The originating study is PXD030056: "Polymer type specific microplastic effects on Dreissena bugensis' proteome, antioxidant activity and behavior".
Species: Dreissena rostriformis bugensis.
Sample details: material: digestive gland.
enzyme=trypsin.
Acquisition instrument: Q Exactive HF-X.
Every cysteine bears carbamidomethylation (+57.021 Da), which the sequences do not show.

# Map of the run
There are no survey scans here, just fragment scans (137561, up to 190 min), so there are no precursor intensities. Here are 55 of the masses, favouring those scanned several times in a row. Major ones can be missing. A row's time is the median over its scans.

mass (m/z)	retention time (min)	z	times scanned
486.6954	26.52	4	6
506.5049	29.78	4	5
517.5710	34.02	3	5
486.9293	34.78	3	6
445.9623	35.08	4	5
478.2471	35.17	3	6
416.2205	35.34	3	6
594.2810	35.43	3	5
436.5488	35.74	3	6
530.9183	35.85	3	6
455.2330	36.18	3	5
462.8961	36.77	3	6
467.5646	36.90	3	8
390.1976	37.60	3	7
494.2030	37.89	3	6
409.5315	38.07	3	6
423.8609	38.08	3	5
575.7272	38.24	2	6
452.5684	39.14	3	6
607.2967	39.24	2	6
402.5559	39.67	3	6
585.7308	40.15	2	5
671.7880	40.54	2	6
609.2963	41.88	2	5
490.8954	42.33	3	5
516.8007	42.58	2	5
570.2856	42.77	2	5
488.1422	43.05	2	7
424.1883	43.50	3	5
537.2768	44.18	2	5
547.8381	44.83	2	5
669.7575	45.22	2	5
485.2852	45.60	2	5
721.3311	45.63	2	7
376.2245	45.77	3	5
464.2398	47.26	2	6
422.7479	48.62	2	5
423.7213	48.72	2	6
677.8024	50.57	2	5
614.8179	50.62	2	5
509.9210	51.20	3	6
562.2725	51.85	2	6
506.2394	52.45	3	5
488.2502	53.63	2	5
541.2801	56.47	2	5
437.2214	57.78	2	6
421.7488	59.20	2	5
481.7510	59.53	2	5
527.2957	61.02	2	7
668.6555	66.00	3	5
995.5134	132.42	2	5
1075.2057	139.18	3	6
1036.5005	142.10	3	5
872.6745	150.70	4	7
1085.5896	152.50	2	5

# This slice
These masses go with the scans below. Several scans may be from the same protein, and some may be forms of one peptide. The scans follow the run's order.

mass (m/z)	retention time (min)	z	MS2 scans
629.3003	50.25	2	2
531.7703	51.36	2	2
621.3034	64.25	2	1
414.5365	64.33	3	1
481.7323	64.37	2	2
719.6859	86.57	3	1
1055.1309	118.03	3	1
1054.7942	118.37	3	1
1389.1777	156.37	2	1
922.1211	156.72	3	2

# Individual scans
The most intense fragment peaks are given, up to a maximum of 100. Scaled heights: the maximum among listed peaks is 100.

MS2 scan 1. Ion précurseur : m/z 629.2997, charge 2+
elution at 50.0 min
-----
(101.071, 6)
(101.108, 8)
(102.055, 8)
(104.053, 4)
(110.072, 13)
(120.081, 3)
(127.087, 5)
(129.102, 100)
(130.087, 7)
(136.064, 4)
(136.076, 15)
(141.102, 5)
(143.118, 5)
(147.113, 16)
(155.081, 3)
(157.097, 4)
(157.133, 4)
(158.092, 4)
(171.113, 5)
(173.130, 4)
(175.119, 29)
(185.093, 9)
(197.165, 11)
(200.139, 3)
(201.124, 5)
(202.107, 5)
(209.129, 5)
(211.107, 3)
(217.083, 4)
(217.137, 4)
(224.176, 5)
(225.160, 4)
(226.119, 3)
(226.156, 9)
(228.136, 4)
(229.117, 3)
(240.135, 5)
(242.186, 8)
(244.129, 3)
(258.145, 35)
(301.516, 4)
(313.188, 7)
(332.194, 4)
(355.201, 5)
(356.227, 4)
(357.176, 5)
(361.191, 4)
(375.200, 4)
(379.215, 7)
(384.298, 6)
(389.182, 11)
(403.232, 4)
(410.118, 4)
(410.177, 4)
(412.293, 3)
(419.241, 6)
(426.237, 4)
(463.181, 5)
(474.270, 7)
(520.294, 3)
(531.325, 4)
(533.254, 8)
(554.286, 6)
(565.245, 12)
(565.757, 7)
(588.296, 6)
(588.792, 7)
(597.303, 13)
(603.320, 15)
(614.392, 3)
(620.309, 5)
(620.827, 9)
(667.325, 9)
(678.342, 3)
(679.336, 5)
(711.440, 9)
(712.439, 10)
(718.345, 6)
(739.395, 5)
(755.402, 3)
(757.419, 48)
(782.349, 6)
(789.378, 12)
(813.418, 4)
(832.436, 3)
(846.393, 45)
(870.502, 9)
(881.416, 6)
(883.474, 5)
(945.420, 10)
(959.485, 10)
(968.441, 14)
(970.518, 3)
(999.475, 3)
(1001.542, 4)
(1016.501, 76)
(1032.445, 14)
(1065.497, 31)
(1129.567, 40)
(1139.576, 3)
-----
Peak assignments:
- y1, 175.119
- y3, 419.241
- y4, 520.294
- y5, 667.325
- y6, 782.349
- y7, 945.420
- y8, 1032.445
- y9(2+), 565.245
- b2, 226.156
- b3, 313.188
- y1-NH3, 158.092
- y7-CH4SO, 881.416
- y9-CH4SO, 1065.497
- y9-CH4SO(2+), 533.254
- b2-NH3, 209.129
- a1, 101.108
- precursor-CH4SO(2+), 597.303
- Imm-M, 104.053
- Imm-F, 120.081
- Imm-Y, 136.076
Best candidate: KPSYDM(+15.99)TPFR 90%
Source protein: FAD dependent oxidoreductase domain-containing protein (DPMN_192578, A0A9D3Y5X5, Dreissena polymorpha)

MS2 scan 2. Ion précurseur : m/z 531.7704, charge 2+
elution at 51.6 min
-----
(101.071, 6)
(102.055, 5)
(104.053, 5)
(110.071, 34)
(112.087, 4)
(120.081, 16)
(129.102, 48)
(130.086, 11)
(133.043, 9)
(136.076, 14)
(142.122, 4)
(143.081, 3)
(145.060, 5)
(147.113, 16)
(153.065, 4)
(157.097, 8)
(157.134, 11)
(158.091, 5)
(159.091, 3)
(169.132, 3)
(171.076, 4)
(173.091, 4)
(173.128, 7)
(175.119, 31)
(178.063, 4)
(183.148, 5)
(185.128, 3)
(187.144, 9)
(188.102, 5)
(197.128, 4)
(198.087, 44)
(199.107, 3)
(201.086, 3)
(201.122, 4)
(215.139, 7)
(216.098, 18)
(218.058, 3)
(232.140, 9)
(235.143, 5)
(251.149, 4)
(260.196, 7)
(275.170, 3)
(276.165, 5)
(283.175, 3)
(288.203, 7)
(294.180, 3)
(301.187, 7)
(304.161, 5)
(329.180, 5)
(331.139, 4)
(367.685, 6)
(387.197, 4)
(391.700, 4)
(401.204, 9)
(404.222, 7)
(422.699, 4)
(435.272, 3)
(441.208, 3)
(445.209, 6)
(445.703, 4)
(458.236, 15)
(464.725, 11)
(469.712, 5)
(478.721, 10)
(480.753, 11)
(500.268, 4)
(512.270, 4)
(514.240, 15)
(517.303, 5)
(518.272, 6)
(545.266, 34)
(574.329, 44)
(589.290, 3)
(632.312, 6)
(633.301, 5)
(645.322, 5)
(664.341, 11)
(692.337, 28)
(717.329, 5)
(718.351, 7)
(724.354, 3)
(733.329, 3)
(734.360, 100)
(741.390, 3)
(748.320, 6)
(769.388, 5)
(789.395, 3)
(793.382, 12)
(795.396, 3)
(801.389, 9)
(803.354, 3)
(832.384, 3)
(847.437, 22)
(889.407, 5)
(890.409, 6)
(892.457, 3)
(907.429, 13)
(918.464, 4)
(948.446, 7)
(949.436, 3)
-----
Peak assignments:
- y1, 175.119
- y2, 276.165
- y3, 404.222
- y4, 517.303
- y5, 574.329
- y6, 734.360
- y6(2+), 367.685
- y7, 847.437
- y8, 918.464
- b2, 145.060
- b3, 216.098
- b4, 329.180
- y1-NH3, 158.091
- y3-NH3, 387.197
- y6-NH3, 717.329
- b3-H2O, 198.087
- a3, 188.102
- a4, 301.187
- ICG internal, 331.139
- Imm-Q, 101.071
- Imm-R-NH3, 112.087
- Imm-C(cam), 133.043
Best candidate: GSAICGLQTR 99%
Source protein: Vitelline membrane outer layer protein 1 homolog (DPMN_102641, A0A9D4LJD9, Dreissena polymorpha)

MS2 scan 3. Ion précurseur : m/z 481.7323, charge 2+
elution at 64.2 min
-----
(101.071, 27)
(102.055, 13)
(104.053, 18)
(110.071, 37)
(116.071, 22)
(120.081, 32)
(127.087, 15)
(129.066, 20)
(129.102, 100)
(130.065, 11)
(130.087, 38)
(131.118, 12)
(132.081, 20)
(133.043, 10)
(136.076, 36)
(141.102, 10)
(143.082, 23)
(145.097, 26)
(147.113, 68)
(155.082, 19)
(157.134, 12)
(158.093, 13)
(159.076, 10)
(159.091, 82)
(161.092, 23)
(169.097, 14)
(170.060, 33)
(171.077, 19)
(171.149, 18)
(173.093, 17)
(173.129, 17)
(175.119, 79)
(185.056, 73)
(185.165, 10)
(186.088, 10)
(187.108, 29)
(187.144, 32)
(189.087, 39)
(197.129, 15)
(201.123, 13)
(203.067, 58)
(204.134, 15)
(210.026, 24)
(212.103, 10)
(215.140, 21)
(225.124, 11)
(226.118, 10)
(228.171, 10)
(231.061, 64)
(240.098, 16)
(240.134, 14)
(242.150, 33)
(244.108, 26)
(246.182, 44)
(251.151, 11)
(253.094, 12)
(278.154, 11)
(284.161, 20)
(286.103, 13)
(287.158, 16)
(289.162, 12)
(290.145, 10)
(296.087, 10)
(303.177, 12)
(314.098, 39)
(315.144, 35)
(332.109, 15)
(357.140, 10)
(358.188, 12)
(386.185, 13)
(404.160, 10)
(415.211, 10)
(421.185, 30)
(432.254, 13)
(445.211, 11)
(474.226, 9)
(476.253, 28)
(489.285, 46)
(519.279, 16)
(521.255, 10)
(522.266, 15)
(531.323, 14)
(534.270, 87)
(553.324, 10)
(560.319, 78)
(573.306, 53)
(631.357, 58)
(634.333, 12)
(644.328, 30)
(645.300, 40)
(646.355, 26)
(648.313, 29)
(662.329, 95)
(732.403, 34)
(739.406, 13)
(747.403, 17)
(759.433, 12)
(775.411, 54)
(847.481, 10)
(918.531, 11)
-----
Peak assignments:
- y1, 147.113
- y2, 246.182
- y4, 489.285
- y5, 560.319
- y6, 631.357
- y7, 732.403
- b2, 231.061
- b3, 332.109
- y1-H2O, 129.102
- y1-NH3, 130.087
- y2-H2O, 228.171
- y8-H2O(2+), 415.211
- b3-H2O, 314.098
- a2, 203.067
- AGW internal, 315.144
- AAGW internal, 386.185
- Imm-W, 159.091
Best candidate: DDTAAGWVK 99%
Source protein: Vitelline membrane outer layer protein 1 homolog (DPMN_102641, A0A9D4LJD9, Dreissena polymorpha)

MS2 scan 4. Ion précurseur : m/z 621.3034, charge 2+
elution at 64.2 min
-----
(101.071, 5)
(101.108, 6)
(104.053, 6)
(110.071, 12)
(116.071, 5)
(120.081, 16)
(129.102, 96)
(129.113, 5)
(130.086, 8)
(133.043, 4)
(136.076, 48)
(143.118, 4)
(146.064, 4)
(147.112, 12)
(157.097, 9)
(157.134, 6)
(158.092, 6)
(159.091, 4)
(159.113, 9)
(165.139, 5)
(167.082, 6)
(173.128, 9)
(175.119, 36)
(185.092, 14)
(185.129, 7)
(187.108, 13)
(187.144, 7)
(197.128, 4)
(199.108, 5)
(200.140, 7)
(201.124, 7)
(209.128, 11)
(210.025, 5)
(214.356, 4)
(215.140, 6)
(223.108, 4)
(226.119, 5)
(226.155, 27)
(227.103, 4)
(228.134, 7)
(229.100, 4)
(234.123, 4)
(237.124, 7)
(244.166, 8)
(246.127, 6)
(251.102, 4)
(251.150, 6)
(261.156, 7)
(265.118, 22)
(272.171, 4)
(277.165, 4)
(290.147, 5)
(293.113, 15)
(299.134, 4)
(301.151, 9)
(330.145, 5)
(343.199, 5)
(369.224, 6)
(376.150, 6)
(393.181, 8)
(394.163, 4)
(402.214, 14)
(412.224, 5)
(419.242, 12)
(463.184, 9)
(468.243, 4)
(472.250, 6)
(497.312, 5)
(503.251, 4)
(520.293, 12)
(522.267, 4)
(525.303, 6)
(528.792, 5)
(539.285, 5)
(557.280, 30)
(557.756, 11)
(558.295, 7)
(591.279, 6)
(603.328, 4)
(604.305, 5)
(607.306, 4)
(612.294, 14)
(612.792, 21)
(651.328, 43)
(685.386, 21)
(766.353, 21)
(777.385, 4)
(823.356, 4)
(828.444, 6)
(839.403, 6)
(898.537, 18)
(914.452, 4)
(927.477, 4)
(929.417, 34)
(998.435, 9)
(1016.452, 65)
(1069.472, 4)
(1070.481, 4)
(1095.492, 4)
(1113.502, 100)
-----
Relative to scan 1, the neutral mass is about 15.99 Da lighter. The peaks in common include scan 1's b2, y1, y3 and y4. Shifted by that mass: that scan's y5 to 651.328, y6 to 766.353, y7 to 929.417, y8 to 1016.452.
Peak assignments:
- y1, 175.119
- y3, 419.242
- y4, 520.293
- y5, 651.328
- y6, 766.353
- y7, 929.417
- y8, 1016.452
- y9, 1113.502
- b2, 226.155
- b5, 591.279
- y1-NH3, 158.092
- y3-NH3, 402.214
- y8-H2O, 998.435
- y9-H2O, 1095.492
- b2-NH3, 209.128
- a1, 101.108
- precursor-H2O(2+), 612.294
- precursor-NH3(2+), 612.792
- PS-CO internal, 157.097
- PS-H2O internal, 167.082
- PS internal, 185.092
- TP internal, 199.108
- SY-CO internal, 223.108
- SY internal, 251.102
- MTP internal, 330.145
- PSYD internal, 463.184
- Imm-M, 104.053
- Imm-F, 120.081
- Imm-R, 129.113
- Imm-Y, 136.076
Best candidate: KPSYDMTPFR 99%
Source protein: FAD dependent oxidoreductase domain-containing protein (DPMN_192578, A0A9D3Y5X5, Dreissena polymorpha)

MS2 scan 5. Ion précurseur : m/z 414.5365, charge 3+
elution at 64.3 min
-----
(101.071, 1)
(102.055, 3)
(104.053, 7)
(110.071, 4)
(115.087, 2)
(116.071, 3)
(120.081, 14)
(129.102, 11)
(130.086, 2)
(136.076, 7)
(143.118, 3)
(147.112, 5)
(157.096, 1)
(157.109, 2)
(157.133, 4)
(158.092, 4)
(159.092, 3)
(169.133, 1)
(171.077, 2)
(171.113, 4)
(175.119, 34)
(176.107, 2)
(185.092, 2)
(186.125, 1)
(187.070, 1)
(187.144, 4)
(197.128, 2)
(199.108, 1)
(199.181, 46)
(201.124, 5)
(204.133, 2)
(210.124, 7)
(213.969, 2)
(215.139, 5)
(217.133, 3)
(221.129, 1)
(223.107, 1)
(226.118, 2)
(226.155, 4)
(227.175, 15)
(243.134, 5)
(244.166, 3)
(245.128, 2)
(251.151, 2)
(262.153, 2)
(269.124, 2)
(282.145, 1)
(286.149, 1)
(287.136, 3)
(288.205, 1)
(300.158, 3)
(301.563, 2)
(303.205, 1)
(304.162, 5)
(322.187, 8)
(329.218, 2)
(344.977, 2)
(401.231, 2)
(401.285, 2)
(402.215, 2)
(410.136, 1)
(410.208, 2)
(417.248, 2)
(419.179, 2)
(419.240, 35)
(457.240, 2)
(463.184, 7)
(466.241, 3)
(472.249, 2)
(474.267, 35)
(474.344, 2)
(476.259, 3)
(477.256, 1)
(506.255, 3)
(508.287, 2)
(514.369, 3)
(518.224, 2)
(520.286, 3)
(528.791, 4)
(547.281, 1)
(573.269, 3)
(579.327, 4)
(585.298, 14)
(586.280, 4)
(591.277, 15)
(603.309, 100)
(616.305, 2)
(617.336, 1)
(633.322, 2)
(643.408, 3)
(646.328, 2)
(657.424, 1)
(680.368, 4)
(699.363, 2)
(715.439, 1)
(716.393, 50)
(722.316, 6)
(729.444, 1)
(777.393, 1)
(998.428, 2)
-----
The same neutral mass as scan 4, in a different charge state and at about the same time. Shared peaks include scan 4's b2, b5, y1, y3 and y4.
Peak assignments:
- y1, 175.119
- y2, 322.187
- y3, 419.240
- y3(2+), 210.124
- y4, 520.286
- b2, 226.155
- b3(2+), 157.096
- b5, 591.277
- b6, 722.316
- y1-H2O, 157.109
- y1-NH3, 158.092
- y3-H2O, 401.231
- y3-NH3, 402.215
- y5-H2O, 633.322
- b5-H2O, 573.269
- b5-H2O(2+), 287.136
- YDM internal, 410.136
- PSYD internal, 463.184
- Imm-M, 104.053
- Imm-F, 120.081
- Imm-Y, 136.076
Best candidate: KPSYDMTPFR 99%
Source protein: FAD dependent oxidoreductase domain-containing protein (DPMN_192578, A0A9D3Y5X5, Dreissena polymorpha)

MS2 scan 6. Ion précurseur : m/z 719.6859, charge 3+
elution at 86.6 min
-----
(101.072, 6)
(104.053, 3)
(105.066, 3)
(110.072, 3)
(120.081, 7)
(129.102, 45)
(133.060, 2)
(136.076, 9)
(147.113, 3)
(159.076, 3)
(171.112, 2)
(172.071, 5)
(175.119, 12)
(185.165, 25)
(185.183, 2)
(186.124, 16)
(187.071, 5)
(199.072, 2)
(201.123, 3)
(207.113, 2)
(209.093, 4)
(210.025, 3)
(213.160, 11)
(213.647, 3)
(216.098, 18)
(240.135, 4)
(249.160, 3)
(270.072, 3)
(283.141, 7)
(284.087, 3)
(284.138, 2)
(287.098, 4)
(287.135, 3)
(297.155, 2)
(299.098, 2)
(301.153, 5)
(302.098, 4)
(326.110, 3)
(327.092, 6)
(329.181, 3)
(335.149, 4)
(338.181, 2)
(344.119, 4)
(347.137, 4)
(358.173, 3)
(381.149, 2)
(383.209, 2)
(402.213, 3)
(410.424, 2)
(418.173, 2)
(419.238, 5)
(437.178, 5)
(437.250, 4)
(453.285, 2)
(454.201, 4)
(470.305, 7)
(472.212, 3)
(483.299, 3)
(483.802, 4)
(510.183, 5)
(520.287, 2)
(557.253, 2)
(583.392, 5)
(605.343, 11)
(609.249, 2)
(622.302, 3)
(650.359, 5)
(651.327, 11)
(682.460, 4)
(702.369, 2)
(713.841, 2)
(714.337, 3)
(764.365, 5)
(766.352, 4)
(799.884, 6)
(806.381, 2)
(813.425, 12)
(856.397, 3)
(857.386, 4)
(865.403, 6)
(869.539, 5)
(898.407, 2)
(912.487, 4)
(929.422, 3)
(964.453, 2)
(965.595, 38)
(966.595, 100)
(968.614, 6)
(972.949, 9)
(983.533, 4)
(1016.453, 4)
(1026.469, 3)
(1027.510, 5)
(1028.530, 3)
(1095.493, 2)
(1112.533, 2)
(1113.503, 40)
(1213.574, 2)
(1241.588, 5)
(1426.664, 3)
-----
Compared with scan 4, the neutral mass is about 915.44 Da heavier. The peaks in common include that scan's y1, y3, y4, y5, y6, y7, y8 and y9.
Peak assignments:
- y1, 175.119
- y3, 419.238
- y4, 520.287
- y5, 651.327
- y6, 766.352
- y7, 929.422
- y8, 1016.453
- y9, 1113.503
- y9(2+), 557.253
- y10, 1241.588
- y12, 1426.664
- y12(2+), 713.841
- y13(2+), 764.365
- y14(2+), 799.884
- y15(2+), 865.403
- y17(2+), 972.949
- b2, 213.160
- y3-NH3, 402.213
- y9-H2O, 1095.493
- y15-H2O(2+), 856.397
- a2, 185.165
- TGQ internal, 287.135
- LSQ internal, 329.181
- SQM internal, 347.137
- ATGQ internal, 358.173
- SQMA internal, 418.173
- Imm-Q, 101.072
- Imm-M, 104.053
- Imm-F, 120.081
- Imm-Y, 136.076
- y12(2+) M+1, 714.337
Best candidate: VLSQMATGQKPSYDMTPFR 99%
Source protein: FAD dependent oxidoreductase domain-containing protein (DPMN_192578, A0A9D3Y5X5, Dreissena polymorpha)
Likely also present: GNDGKPWVLPVVR/2 at m/z 718.90, with b2 172.071, b3 287.098, b4 344.119, y4 470.305, b5 472.212, y5 583.392, y6 682.460, y8 965.595

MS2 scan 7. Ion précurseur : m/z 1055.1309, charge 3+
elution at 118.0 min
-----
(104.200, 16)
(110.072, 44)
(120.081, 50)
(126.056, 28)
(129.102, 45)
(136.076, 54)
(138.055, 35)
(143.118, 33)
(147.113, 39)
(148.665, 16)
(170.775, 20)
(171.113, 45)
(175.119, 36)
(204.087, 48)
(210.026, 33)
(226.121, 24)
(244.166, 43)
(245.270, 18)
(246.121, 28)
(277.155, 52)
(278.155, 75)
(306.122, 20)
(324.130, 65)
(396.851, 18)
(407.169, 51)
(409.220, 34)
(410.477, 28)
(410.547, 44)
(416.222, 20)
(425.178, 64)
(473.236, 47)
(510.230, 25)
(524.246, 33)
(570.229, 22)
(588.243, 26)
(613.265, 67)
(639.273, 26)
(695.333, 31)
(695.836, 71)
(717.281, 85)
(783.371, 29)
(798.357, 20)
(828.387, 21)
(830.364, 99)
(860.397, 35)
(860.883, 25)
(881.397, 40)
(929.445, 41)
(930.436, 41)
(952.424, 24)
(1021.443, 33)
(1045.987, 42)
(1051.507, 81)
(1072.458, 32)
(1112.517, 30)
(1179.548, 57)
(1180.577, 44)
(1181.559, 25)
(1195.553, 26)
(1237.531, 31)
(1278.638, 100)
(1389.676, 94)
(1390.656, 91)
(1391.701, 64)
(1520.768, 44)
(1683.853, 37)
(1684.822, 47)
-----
Peak assignments:
- y1, 147.113
- y2, 278.155
- y5, 613.265
- y7, 783.371
- y8, 930.436
- y10, 1195.553
- y12(2+), 695.333
- y17(2+), 1021.443
- b2, 171.113
- y1-H2O, 129.102
- b6-NH3, 510.230
- a2, 143.118
- Imm-H, 110.072
- Imm-F, 120.081
- Imm-Y, 136.076
- y12(2+) M+1, 695.836
Best candidate: VANGGQYGSWTTDEFCPPHQFAVGYDMK isolated at M+1 85%
Source protein: Vitelline membrane outer layer protein 1 homolog (DPMN_102641, A0A9D4LJD9, Dreissena polymorpha)

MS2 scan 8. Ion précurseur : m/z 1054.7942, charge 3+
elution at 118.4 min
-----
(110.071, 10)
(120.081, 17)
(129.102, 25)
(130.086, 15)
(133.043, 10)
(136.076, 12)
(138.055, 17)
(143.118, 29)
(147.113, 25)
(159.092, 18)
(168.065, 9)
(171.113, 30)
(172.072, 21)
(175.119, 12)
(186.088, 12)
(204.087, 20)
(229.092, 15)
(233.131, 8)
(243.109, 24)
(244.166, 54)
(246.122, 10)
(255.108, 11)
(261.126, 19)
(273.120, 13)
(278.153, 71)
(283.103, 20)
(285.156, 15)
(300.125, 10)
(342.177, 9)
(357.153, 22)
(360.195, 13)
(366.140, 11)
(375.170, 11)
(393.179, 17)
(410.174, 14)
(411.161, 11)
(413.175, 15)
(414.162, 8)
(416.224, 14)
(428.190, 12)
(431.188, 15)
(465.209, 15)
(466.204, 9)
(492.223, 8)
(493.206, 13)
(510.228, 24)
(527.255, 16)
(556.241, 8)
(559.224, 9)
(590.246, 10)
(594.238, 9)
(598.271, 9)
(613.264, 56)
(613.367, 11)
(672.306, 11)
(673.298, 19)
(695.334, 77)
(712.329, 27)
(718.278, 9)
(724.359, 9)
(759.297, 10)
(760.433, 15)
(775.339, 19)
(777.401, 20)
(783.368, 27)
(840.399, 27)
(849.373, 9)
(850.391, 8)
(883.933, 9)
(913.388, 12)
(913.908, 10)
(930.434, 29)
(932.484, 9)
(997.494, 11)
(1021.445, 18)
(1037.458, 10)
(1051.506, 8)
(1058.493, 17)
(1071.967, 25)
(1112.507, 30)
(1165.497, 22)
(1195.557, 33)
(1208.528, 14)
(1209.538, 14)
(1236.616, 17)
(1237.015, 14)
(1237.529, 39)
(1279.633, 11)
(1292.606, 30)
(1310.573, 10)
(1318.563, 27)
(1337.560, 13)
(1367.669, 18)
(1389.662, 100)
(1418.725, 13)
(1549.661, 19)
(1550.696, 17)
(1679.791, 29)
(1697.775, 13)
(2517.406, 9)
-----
Peak assignments:
- y1, 147.113
- y2, 278.153
- y3, 393.179
- y4, 556.241
- y5, 613.264
- y6, 712.329
- y7, 783.368
- y8, 930.434
- y9, 1058.493
- y10, 1195.557
- y10(2+), 598.271
- y11, 1292.606
- y12, 1389.662
- y12(2+), 695.334
- y13(2+), 775.339
- y15(2+), 913.388
- y17(2+), 1021.445
- y18(2+), 1071.967
- y20(2+), 1208.528
- y21(2+), 1237.015
- y22(2+), 1318.563
- b2, 171.113
- b3, 285.156
- b4, 342.177
- b6, 527.255
- b13, 1337.560
- y1-H2O, 129.102
- y1-NH3, 130.086
- y2-NH3, 261.126
- y3-H2O, 375.170
- b6-NH3, 510.228
- b7-H2O, 672.306
- b7-NH3, 673.298
- a2, 143.118
- NG internal, 172.072
- AN internal, 186.088
- NGG internal, 229.092
- ANG internal, 243.109
- NGGQ internal, 357.153
- Imm-H, 110.071
- Imm-F, 120.081
- Imm-C(cam), 133.043
- Imm-Y, 136.076
- Imm-W, 159.092
Best candidate: VANGGQYGSWTTDEFCPPHQFAVGYDMK 99%
Source protein: Vitelline membrane outer layer protein 1 homolog (DPMN_102641, A0A9D4LJD9, Dreissena polymorpha)

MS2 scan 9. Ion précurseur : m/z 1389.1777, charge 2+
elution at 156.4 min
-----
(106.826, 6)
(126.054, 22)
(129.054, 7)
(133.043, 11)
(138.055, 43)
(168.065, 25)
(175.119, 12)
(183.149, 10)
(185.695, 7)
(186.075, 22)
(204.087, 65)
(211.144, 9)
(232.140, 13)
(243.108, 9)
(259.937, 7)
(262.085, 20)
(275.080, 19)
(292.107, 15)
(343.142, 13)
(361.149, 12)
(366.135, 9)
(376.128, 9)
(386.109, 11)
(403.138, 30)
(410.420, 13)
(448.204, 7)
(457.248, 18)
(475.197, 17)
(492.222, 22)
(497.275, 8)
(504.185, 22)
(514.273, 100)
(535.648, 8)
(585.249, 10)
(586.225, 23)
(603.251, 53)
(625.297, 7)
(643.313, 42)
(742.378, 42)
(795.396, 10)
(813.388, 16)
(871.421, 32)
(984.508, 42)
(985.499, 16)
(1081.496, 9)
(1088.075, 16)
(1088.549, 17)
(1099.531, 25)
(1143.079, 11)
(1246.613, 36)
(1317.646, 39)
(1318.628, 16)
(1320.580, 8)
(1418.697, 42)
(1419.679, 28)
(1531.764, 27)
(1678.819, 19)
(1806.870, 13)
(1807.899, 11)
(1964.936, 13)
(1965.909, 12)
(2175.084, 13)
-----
Peak assignments: none made
Best candidate: no reliable match

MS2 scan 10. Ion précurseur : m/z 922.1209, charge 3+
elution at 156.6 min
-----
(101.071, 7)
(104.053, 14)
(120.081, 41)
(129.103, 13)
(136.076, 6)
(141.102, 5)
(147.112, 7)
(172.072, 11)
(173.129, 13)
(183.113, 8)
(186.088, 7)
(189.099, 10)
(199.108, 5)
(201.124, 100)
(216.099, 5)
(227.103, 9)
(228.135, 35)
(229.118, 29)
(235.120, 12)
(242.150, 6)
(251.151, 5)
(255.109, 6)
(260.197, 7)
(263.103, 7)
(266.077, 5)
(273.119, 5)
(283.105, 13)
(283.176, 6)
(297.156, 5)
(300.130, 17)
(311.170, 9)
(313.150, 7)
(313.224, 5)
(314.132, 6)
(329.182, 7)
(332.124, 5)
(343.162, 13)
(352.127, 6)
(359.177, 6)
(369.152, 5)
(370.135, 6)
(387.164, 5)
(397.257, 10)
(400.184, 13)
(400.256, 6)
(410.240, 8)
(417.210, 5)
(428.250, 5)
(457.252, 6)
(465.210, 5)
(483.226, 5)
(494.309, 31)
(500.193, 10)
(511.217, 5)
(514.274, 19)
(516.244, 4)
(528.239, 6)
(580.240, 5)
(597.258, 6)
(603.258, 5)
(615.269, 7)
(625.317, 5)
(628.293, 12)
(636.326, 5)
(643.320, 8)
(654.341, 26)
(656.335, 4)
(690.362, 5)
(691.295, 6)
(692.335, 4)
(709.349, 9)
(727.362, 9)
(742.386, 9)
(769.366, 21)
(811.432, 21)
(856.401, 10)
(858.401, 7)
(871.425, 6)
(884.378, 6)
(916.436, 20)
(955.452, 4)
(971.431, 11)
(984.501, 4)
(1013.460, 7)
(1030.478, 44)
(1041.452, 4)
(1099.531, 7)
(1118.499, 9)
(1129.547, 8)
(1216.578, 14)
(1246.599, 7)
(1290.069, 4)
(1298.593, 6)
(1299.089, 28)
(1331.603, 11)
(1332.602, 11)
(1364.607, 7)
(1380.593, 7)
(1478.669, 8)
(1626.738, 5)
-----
Peak assignments:
- y4, 457.252
- y5, 514.274
- y6, 643.320
- y7, 742.386
- y8, 871.425
- y9, 984.501
- b2, 201.124
- b5, 603.258
- b11, 1099.531
- b12, 1246.599
- y6-H2O, 625.317
- y6-H2O(2+), 313.150
- b2-H2O, 183.113
- a2, 173.129
- GSA internal, 216.099
- IGSA internal, 329.182
- CNQP internal, 500.193
- Imm-Q, 101.071
- Imm-F, 120.081
Best candidate: VTCNQPIGSAAFLSAFDLEVEGPQGR isolated at M+1 90%
Source protein: Vitelline membrane outer layer protein 1 homolog (DPMN_102641, A0A9D4LJD9, Dreissena polymorpha)

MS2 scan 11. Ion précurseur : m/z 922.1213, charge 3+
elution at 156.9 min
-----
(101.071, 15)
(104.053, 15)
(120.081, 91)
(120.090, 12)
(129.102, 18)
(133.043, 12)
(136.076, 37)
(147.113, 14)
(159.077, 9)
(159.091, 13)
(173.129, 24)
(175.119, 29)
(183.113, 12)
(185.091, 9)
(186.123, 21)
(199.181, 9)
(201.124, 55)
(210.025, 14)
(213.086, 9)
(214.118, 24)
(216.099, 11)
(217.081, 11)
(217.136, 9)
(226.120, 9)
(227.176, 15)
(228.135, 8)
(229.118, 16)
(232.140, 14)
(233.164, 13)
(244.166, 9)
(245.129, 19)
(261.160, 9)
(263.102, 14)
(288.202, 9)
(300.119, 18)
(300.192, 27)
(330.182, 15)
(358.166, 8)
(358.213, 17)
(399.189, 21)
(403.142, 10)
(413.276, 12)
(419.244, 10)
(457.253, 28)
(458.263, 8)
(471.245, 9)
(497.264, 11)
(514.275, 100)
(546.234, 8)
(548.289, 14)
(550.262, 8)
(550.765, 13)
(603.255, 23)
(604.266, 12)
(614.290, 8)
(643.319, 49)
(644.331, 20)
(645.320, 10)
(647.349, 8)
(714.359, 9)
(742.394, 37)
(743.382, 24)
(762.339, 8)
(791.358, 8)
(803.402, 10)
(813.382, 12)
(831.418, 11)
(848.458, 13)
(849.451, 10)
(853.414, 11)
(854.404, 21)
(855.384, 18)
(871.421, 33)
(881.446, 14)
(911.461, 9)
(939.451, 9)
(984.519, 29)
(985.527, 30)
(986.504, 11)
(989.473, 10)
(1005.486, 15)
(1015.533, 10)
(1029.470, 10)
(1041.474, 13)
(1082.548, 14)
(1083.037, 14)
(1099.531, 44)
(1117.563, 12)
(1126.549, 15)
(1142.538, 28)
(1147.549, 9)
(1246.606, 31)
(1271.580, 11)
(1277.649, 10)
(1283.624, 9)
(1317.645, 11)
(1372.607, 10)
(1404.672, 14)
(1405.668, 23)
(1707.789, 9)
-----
Peak assignments:
- y1, 175.119
- y2, 232.140
- y4, 457.253
- y5, 514.275
- y6, 643.319
- y7, 742.394
- y8, 871.421
- y9, 984.519
- y10(2+), 550.262
- y12, 1317.645
- y13, 1404.672
- b2, 201.124
- b5, 603.255
- b7, 813.382
- b11, 1099.531
- b12, 1246.606
- y8-H2O, 853.414
- y8-NH3, 854.404
- b2-H2O, 183.113
- b9-H2O, 939.451
- a2, 173.129
- GSA internal, 216.099
- CNQ internal, 403.142
- LEVE internal, 471.245
- Imm-Q, 101.071
- Imm-F, 120.081
- Imm-C(cam), 133.043
- y10(2+) M+1, 550.765
- y9 M+1, 985.527
- y13 M+1, 1405.668
Best candidate: VTCNQPIGSAAFLSAFDLEVEGPQGR isolated at M+1 99%
Source protein: Vitelline membrane outer layer protein 1 homolog (DPMN_102641, A0A9D4LJD9, Dreissena polymorpha)

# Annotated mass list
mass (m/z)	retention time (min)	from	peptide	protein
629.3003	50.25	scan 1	KPSYDM(+15.99)TPFR	FAD dependent oxidoreductase domain-containing protein (A0A9D3Y5X5)
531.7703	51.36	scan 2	GSAICGLQTR	Vitelline membrane outer layer protein 1 homolog (A0A9D4LJD9)
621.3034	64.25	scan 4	KPSYDMTPFR	FAD dependent oxidoreductase domain-containing protein (A0A9D3Y5X5)
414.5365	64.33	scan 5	KPSYDMTPFR	FAD dependent oxidoreductase domain-containing protein (A0A9D3Y5X5)
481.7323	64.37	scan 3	DDTAAGWVK	Vitelline membrane outer layer protein 1 homolog (A0A9D4LJD9)
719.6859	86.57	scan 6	VLSQMATGQKPSYDMTPFR	FAD dependent oxidoreductase domain-containing protein (A0A9D3Y5X5)
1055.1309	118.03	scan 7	VANGGQYGSWTTDEFCPPHQFAVGYDMK isolated at M+1	Vitelline membrane outer layer protein 1 homolog (A0A9D4LJD9)
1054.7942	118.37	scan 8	VANGGQYGSWTTDEFCPPHQFAVGYDMK	Vitelline membrane outer layer protein 1 homolog (A0A9D4LJD9)
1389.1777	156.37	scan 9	unlabelled	-
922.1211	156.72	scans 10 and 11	VTCNQPIGSAAFLSAFDLEVEGPQGR isolated at M+1	Vitelline membrane outer layer protein 1 homolog (A0A9D4LJD9)

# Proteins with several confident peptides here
- Scans 1, 4, 5 and 6: 2 peptides of FAD dependent oxidoreductase domain-containing protein (DPMN_192578, A0A9D3Y5X5, Dreissena polymorpha). These scans cover residues 66-84 of its 93 residues.
- Scans 2, 3, 7, 8, 10 and 11: 4 peptides of Vitelline membrane outer layer protein 1 homolog (DPMN_102641, A0A9D4LJD9, Dreissena polymorpha). These scans cover residues 33-60, 108-133, 135-143 and 178-187 of its 219 residues.